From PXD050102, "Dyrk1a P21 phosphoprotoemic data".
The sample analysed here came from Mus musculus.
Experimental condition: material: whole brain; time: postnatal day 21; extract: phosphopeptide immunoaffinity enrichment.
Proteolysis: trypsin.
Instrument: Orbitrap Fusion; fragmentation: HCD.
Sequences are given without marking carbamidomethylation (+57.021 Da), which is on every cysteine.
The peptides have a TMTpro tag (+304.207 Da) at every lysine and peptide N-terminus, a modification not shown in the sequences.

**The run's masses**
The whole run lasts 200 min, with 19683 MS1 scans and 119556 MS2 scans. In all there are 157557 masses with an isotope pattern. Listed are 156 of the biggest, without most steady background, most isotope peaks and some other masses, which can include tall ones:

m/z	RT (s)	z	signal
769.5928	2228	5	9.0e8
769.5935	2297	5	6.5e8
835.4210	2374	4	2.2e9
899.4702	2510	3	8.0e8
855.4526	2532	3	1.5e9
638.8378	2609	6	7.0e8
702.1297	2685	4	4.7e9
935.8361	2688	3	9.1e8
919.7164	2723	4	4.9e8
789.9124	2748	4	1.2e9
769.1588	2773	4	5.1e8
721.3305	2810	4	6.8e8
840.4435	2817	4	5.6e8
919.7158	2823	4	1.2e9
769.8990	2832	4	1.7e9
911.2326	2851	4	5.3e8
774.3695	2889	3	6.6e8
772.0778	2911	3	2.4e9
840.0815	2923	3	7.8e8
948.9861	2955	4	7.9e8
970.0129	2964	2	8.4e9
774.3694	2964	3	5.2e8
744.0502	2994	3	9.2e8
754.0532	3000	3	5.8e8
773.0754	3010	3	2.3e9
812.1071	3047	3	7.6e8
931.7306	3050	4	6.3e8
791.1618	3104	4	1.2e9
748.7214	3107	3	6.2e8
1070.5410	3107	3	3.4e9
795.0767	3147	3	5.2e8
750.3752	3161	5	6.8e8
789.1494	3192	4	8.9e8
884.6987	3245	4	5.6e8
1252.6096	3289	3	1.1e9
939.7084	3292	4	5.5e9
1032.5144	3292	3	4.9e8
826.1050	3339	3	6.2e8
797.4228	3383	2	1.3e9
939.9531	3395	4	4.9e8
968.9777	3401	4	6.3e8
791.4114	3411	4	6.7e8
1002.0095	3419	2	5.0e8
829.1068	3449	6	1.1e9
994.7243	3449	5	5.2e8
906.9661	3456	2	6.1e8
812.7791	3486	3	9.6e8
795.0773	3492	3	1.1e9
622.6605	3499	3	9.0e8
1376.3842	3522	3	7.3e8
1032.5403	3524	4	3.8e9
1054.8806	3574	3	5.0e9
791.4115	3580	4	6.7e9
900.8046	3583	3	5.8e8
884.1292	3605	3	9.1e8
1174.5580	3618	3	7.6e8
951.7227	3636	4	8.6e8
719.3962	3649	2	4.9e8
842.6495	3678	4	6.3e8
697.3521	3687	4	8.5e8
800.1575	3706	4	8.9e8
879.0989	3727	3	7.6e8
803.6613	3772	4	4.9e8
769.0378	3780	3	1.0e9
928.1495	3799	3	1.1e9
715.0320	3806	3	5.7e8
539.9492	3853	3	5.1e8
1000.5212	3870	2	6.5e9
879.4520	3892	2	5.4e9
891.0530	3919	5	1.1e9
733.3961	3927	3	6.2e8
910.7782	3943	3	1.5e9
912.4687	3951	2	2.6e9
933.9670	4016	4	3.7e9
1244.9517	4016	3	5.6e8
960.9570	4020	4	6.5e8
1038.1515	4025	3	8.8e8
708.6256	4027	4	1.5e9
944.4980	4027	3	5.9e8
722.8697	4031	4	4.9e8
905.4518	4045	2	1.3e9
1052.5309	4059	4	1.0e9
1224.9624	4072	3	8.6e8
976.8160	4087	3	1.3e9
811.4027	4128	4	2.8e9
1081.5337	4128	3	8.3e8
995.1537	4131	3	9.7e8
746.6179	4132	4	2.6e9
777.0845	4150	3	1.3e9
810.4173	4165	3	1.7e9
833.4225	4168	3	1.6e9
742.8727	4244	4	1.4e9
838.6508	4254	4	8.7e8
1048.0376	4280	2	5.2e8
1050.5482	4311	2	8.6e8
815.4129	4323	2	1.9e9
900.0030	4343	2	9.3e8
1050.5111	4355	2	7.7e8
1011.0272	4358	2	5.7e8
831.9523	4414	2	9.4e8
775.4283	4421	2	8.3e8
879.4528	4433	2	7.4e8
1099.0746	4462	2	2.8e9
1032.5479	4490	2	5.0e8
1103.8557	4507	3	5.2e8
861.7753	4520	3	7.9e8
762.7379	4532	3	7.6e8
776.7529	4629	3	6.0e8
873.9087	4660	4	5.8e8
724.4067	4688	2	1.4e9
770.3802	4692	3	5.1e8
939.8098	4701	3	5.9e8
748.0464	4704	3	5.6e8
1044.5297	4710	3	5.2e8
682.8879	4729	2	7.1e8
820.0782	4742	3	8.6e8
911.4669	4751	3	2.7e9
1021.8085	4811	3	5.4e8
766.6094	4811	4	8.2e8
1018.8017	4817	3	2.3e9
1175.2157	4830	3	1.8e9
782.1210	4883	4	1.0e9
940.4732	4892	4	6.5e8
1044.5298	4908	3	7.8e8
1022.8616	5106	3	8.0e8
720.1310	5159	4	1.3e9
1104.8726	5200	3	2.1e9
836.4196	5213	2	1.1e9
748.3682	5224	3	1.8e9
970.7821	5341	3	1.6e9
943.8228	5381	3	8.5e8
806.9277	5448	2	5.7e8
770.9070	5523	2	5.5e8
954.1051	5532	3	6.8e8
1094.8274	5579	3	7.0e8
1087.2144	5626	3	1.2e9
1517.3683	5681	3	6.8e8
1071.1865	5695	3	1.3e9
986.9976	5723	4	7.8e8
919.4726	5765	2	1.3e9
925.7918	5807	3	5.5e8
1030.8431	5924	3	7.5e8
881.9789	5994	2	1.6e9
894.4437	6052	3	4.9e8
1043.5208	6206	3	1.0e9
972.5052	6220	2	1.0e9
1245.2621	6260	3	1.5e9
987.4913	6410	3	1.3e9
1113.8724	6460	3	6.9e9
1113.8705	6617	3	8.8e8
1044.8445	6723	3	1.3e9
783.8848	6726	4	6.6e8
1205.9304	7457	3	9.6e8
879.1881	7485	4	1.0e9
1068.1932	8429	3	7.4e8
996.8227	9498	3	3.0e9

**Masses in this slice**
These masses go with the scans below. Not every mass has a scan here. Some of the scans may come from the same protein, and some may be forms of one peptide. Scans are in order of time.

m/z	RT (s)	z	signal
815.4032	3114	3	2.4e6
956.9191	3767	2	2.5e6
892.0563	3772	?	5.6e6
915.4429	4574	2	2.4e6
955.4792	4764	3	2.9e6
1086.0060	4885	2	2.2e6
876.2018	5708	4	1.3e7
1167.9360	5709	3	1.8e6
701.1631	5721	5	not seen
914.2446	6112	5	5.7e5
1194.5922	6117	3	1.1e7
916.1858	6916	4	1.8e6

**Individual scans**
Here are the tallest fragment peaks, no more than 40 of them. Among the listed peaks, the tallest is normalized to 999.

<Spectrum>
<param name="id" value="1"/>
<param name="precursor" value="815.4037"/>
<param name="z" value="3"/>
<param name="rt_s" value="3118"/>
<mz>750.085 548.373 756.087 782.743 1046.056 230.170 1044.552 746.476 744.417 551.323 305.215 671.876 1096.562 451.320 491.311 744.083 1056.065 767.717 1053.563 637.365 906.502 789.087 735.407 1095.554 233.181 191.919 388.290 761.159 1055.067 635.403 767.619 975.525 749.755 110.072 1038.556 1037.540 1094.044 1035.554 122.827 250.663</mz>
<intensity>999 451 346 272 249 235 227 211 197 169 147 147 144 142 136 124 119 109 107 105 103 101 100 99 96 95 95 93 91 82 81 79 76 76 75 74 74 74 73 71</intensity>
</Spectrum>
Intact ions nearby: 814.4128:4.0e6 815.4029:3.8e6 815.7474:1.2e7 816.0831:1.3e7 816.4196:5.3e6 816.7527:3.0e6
Peak assignments: 305.215 cleaved tag, 451.320 y1, 548.373 y2, 551.323 b8-H3PO4^2, 637.365 b10-H3PO4^2, 746.476 y4, 782.743 precursor-H3PO4^3, 906.502 y5, 975.525 y6-H3PO4
Match: AQATSRLS(ph)TAS(ph)CPTPK
Reliability: 35%
Also possible: AQATS(ph)RLSTAS(ph)CPTPK - 30%; AQAT(ph)SRLSTAS(ph)CPTPK - 20%
Positional isomers that this scan does not fully resolve.

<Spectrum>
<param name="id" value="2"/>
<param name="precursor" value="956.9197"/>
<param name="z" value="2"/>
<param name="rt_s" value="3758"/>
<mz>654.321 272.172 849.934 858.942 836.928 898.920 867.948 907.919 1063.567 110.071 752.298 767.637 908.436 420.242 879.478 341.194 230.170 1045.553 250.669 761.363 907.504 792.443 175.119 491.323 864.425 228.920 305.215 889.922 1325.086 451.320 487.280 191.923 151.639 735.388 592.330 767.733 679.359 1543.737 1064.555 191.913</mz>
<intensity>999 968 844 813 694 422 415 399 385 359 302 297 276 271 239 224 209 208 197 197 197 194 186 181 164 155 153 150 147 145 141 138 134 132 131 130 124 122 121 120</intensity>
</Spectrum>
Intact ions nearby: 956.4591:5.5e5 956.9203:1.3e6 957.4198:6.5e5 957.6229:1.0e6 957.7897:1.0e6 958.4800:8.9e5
Peak assignments: 175.119 y1, 272.172 y2, 305.215 cleaved tag, 341.194 y3-H3PO4, 420.242 b1, 592.330 b3, 654.321 y6-H3PO4, 679.359 b4, 752.298 y6, 792.443 b5, 879.478 b6, 1063.567 b8-H3PO4
Match: DTASLSTT(ph)PSES(ph)PR
Reliability: 90%
Also possible: DTASLST(ph)TPSES(ph)PR - 10%
Positional isomers that this scan does not fully resolve.

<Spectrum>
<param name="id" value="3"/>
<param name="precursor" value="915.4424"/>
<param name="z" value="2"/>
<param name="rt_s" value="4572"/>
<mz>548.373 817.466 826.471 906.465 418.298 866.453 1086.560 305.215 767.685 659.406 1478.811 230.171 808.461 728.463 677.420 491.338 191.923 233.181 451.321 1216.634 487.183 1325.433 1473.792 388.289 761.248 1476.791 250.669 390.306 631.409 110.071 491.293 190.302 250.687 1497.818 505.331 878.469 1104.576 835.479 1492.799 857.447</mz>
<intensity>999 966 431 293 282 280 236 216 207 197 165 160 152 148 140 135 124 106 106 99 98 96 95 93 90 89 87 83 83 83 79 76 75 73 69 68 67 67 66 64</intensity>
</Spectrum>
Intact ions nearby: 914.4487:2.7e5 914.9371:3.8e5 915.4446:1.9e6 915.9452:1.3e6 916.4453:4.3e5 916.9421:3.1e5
Peak assignments: 305.215 cleaved tag, 390.306 a1, 418.298 b1, 451.321 y1, 505.331 b2, 548.373 y2, 631.409 y3-H3PO4, 659.406 b4-H2O, 677.420 b4, 728.463 y4-H3PO4, 866.453 precursor-H3PO4^2, 906.465 b6-H3PO4
Match: LSTAS(ph)CPT(ph)PK
Reliability: 80%
Also possible: LST(ph)ASCPT(ph)PK - 15%
Positional isomers that this scan does not fully resolve.

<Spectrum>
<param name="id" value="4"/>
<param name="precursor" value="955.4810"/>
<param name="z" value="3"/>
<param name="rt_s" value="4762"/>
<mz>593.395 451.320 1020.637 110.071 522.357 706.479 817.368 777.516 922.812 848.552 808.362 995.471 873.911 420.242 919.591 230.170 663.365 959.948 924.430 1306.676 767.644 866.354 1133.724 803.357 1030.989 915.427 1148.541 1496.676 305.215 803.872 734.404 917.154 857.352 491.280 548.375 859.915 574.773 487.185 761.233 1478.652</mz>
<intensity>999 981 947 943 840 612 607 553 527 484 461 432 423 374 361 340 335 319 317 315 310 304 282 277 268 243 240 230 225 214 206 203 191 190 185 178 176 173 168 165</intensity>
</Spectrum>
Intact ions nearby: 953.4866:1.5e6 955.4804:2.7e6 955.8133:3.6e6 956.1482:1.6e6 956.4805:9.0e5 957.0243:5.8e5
Peak assignments: 110.071 imm(H), 305.215 cleaved tag, 420.242 b1, 451.320 y1, 522.357 y2, 593.395 y3, 663.365 b4, 706.479 y4, 734.404 b5, 777.516 y5, 817.368 b14-H3PO4^2, 848.552 y6, 857.352 b14-H2O^2, 866.354 b14^2, 873.911 b15-H3PO4^2, 919.591 y7, 922.812 precursor-H3PO4^3, 924.430 b16-H3PO4^2, 959.948 b17-H3PO4^2, 995.471 b18-H3PO4^2, 1020.637 y8, 1030.989 b19-H3PO4^2, 1133.724 y9, 1148.541 b9-H3PO4, 1496.676 b13-H3PO4
Match: DSGVAS(ph)TEDSSSSHITAAALAAK
Reliability: 80%
Also possible: DSGVAST(ph)EDSSSSHITAAALAAK - 20%
Positional isomers that this scan does not fully resolve.

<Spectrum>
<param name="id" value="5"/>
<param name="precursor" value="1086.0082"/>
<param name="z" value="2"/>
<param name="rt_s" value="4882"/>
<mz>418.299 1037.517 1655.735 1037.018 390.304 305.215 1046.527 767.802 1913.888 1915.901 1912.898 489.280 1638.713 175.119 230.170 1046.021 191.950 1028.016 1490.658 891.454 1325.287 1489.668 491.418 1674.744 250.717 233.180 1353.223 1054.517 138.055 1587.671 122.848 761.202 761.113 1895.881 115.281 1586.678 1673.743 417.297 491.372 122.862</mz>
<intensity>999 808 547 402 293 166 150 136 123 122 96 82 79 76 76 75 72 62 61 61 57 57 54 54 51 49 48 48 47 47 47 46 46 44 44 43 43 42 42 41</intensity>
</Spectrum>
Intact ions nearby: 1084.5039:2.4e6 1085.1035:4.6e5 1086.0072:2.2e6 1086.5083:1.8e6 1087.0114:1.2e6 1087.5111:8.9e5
Peak assignments: 175.119 y1, 305.215 cleaved tag, 390.304 a1, 418.299 b1, 489.280 y4, 891.454 y8, 1037.018 precursor-H3PO4^2, 1037.517 precursor-H3PO4^2+i, 1054.517 y9, 1489.668 y13, 1655.735 y15-H3PO4
Match: LPS(ph)CSSTYSVSEVQSR
Reliability: 65%
Also possible: LPSCS(ph)STYSVSEVQSR - 10%; LPSCSS(ph)TYSVSEVQSR - 10%
Positional isomers that this scan does not fully resolve.

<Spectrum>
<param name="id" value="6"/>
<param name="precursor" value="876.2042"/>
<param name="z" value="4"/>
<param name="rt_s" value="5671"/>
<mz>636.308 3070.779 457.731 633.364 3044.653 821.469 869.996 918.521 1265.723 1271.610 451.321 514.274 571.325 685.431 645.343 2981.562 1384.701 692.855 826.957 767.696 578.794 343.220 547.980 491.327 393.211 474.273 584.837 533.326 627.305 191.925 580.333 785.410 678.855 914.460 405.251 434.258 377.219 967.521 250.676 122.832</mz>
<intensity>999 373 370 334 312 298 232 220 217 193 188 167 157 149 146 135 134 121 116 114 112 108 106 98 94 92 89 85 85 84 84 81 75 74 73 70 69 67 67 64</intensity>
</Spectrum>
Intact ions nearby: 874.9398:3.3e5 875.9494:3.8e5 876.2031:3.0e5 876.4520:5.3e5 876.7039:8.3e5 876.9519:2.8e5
Peak assignments: 343.220 y3^2, 393.211 b4^2, 405.251 internal PPPL, 434.258 b1, 451.321 y1, 457.731 b5^2, 514.274 b6^2, 533.326 b2, 578.794 b7^2, 584.837 y8^2, 627.305 b8-H2O^2, 633.364 y9^2, 636.308 b8^2, 645.343 y15^3, 685.431 y3, 692.855 b9^2, 785.410 b4, 821.469 y13-H3PO4^2, 869.996 y14-H3PO4^2, 914.460 b5, 918.521 y15-H3PO4^2, 967.521 y15^2, 1265.723 y9, 1271.610 b8, 1384.701 b9
Match: EVHDELEDLPSPPPPLS(ph)PPPTTSPHK
Reliability: 99%

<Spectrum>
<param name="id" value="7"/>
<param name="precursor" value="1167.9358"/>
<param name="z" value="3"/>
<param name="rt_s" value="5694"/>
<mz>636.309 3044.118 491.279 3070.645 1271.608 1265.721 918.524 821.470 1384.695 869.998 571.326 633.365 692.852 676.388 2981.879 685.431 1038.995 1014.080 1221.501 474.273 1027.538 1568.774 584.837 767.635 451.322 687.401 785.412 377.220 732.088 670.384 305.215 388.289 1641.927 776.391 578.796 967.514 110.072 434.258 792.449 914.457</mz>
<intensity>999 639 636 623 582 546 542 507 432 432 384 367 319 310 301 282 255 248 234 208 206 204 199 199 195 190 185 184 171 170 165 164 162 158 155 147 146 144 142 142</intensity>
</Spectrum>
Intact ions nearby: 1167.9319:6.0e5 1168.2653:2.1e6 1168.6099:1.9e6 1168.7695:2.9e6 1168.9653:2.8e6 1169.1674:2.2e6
Same neutral mass as scan 6, in a different charge state and at about the same time. The peaks in common include that scan's b9, b9^2, y1, y3, y8^2, y9, y9^2 and y15^2.
Peak assignments: 110.072 imm(H), 305.215 cleaved tag, 434.258 b1, 451.322 y1, 578.796 b7^2, 584.837 y8^2, 633.365 y9^2, 636.309 b8^2, 670.384 b3, 685.431 y3, 692.852 b9^2, 785.412 b4, 821.470 y13-H3PO4^2, 869.998 y14-H3PO4^2, 914.457 b5, 918.524 y15-H3PO4^2, 967.514 y15^2, 1027.538 b6, 1265.721 y9, 1271.608 b8, 1384.695 b9, 1568.774 b11, 1641.927 y13-H3PO4
Match: EVHDELEDLPSPPPPLS(ph)PPPTTSPHK
Reliability: 98%

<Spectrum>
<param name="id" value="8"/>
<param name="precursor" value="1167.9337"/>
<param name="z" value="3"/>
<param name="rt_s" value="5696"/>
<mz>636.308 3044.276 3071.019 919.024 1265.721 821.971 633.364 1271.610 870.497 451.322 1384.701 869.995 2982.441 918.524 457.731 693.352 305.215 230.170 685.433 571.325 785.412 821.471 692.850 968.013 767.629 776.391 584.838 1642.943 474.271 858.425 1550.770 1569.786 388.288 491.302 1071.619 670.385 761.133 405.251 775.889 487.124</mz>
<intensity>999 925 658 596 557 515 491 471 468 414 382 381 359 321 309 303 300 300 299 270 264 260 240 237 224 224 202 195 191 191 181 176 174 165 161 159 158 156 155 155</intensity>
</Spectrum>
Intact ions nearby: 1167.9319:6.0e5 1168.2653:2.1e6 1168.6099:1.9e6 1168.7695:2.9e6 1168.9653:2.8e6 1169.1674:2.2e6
The same precursor as scan 7 and at about the same time. The peaks in common include scan 7's b8^2, b9, b9^2, y1, y3, y8^2, y9 and y9^2.
Peak assignments: 305.215 cleaved tag, 405.251 internal PPPL, 451.322 y1, 457.731 b5^2, 584.838 y8^2, 633.364 y9^2, 636.308 b8^2, 670.385 b3, 685.433 y3, 692.850 b9^2, 693.352 b9^2+i, 775.889 b11-H2O^2, 776.391 b11-H2O^2+i, 785.412 b4, 821.471 y13-H3PO4^2, 869.995 y14-H3PO4^2, 870.497 y14-H3PO4^2+i, 918.524 y15-H3PO4^2, 919.024 y15-H3PO4^2+i, 1071.619 y7, 1265.721 y9, 1271.610 b8, 1384.701 b9, 1550.770 b11-H2O
Match: EVHDELEDLPSPPPPLS(ph)PPPTTSPHK
Reliability: 98%

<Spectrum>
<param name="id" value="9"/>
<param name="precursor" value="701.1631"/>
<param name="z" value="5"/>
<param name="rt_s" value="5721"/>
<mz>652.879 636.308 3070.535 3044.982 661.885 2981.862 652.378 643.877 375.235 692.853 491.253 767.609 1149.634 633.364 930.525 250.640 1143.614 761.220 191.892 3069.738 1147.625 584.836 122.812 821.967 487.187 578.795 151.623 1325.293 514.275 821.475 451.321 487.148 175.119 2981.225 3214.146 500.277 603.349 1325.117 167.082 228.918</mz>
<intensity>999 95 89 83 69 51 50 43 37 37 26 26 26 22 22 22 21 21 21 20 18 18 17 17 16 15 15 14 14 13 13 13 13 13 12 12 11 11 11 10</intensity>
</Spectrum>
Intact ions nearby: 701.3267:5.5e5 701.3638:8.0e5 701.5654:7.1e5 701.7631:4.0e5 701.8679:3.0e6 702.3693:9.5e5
Same neutral mass as scan 8, in a different charge state and at about the same time. Shared peaks include scan 8's b8^2, b9^2, y1, y8^2 and y9^2.
Peak assignments: 451.321 y1, 514.275 b6^2, 578.795 b7^2, 584.836 y8^2, 633.364 y9^2, 636.308 b8^2, 652.378 b3-H2O, 692.853 b9^2, 821.475 y13-H3PO4^2
Match: EVHDELEDLPSPPPPLS(ph)PPPTTSPHK
Reliability: 80%
Also possible: EVHDELEDLPS(ph)PPPPLSPPPTTSPHK - 10%
Positional isomers that this scan does not fully resolve.

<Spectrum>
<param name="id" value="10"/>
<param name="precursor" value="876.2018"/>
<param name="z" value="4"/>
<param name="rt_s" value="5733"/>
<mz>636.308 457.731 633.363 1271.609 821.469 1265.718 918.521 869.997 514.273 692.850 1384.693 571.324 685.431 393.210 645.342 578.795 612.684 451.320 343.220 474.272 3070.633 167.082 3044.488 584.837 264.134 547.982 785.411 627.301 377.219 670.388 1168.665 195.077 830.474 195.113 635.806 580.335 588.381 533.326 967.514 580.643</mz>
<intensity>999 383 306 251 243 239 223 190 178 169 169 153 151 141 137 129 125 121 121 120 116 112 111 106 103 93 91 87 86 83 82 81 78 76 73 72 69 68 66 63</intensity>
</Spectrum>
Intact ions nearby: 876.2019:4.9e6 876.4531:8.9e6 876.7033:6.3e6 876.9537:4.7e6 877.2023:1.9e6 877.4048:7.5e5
Same neutral mass as scan 8, in a different charge state. The peaks in common include that scan's b8^2, b9, b9^2, y1, y3, y8^2, y9 and y9^2.
Peak assignments: 195.113 internal PP, 343.220 y3^2, 393.210 b4^2, 451.320 y1, 457.731 b5^2, 514.273 b6^2, 533.326 b2, 578.795 b7^2, 580.643 y13^3, 584.837 y8^2, 588.381 y2, 627.301 b8-H2O^2, 633.363 y9^2, 636.308 b8^2, 645.342 y15^3, 670.388 b3, 685.431 y3, 692.850 b9^2, 785.411 b4, 821.469 y13-H3PO4^2, 869.997 y14-H3PO4^2, 918.521 y15-H3PO4^2, 967.514 y15^2, 1168.665 y8, 1265.718 y9, 1271.609 b8, 1384.693 b9
Match: EVHDELEDLPSPPPPLS(ph)PPPTTSPHK
Reliability: 99%

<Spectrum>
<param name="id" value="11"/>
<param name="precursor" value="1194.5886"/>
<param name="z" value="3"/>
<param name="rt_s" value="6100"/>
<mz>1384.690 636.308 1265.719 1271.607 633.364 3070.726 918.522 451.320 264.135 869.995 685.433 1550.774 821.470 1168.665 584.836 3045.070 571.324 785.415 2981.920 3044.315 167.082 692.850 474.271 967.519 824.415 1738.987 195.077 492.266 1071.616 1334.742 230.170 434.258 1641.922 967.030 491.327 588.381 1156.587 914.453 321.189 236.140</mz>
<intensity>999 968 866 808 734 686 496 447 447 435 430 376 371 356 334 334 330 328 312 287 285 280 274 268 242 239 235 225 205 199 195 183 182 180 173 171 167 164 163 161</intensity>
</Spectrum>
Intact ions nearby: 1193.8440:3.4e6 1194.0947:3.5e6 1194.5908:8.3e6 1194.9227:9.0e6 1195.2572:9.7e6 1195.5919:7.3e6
Against scan 6, this peptide measures about 79.96 Da heavier. Recurring here: that scan's b9, b9^2, y1, y3, y8^2, y9, y9^2 and y15^2.
Peak assignments: 434.258 b1, 451.320 y1, 584.836 y8^2, 588.381 y2, 633.364 y9^2, 636.308 b8^2, 685.433 y3, 692.850 b9^2, 785.415 b4, 821.470 y13-H3PO4^2, 824.415 b12-H3PO4^2, 869.995 y14-H3PO4^2, 914.453 b5, 918.522 y15-H3PO4^2, 967.519 y15^2, 1071.616 y7, 1156.587 b7, 1168.665 y8, 1265.719 y9, 1271.607 b8, 1334.742 y10-H3PO4, 1384.690 b9, 1550.774 b11-H3PO4, 1641.922 y13-H3PO4, 1738.987 y14-H3PO4
Match: EVHDELEDLPS(ph)PPPPLS(ph)PPPTTSPHK
Reliability: 98%

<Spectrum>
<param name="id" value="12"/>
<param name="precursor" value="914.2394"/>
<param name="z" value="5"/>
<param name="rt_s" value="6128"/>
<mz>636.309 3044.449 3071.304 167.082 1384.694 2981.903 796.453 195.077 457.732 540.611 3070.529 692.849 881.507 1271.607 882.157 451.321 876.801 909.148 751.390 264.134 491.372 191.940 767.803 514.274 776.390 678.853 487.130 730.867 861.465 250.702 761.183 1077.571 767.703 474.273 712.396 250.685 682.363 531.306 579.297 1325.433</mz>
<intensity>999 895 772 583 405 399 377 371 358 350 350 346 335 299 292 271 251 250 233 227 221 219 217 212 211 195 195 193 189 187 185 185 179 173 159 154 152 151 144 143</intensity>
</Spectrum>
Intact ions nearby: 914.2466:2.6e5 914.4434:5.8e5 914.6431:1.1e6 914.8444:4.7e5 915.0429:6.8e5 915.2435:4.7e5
Peak assignments: 451.321 y1, 457.732 b5^2, 514.274 b6^2, 636.309 b8^2, 692.849 b9^2, 1077.571 y13^2, 1271.607 b8, 1384.694 b9
Match: EVHDELEDLPS(ph)PPPPLS(ph)PPPTTS(ph)PHKQTEDK
Reliability: 35%

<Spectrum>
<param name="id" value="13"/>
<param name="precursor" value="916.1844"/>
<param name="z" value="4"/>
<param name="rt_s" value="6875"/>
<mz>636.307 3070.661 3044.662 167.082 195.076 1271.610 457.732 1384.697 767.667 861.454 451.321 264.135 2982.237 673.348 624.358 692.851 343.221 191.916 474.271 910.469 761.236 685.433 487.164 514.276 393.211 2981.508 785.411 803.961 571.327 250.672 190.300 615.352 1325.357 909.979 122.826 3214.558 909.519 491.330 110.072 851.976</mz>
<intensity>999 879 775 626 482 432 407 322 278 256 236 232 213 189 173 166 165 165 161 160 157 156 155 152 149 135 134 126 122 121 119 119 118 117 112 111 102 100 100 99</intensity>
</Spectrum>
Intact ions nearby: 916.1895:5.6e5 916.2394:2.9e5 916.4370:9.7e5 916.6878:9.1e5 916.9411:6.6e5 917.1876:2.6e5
Compared with scan 11, the neutral mass is about 79.96 Da heavier. Recurring here: that scan's b4, b8, b8^2, b9, b9^2, y1 and y3. Shifted by that mass, divided by the ion's charge: scan 11's y9^2 to 673.348.
Peak assignments: 110.072 imm(H), 343.221 y3^2, 393.211 b4^2, 451.321 y1, 457.732 b5^2, 514.276 b6^2, 624.358 y9-H3PO4^2, 636.307 b8^2, 673.348 y9^2, 685.433 y3, 692.851 b9^2, 785.411 b4, 861.454 y13-H3PO4^2, 909.979 y14-H3PO4^2, 1271.610 b8, 1384.697 b9
Match: EVHDELEDLPS(ph)PPPPLS(ph)PPPTTS(ph)PHK
Reliability: 70%
Also possible: EVHDELEDLPS(ph)PPPPLS(ph)PPPTT(ph)SPHK - 10%; EVHDELEDLPS(ph)PPPPLS(ph)PPPT(ph)TSPHK - 5%
Positional isomers that this scan does not fully resolve.

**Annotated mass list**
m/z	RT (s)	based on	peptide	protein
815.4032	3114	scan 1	AQATSRLS(ph)TAS(ph)CPTPK (site uncertain)	Gphn
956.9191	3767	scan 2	DTASLSTT(ph)PSES(ph)PR (site uncertain)	Gphn
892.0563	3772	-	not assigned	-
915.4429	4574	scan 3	LSTAS(ph)CPT(ph)PK (site uncertain)	Gphn
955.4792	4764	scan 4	DSGVAS(ph)TEDSSSSHITAAALAAK (site uncertain)	Gphn
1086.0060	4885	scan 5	LPS(ph)CSSTYSVSEVQSR (site uncertain)	Gphn
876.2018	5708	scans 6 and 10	EVHDELEDLPSPPPPLS(ph)PPPTTSPHK	Gphn
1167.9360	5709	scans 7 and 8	EVHDELEDLPSPPPPLS(ph)PPPTTSPHK	Gphn
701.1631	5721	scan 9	EVHDELEDLPSPPPPLS(ph)PPPTTSPHK (site uncertain)	Gphn
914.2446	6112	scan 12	EVHDELEDLPS(ph)PPPPLS(ph)PPPTTS(ph)PHKQTEDK (only a guess)	Gphn, if the peptide is right
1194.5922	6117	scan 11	EVHDELEDLPS(ph)PPPPLS(ph)PPPTTSPHK	Gphn
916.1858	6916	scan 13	EVHDELEDLPS(ph)PPPPLS(ph)PPPTTS(ph)PHK (site uncertain)	Gphn

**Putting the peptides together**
- Scans 1, 2, 3, 4, 5, 6, 7, 8, 9, 10, 11 and 13: 6 peptides of Gephyrin (Gphn, Q8BUV3). These scans cover residues 178-203, 221-243, 259-288 and 310-325 of its 769 residues. Scan 12 may belong here too.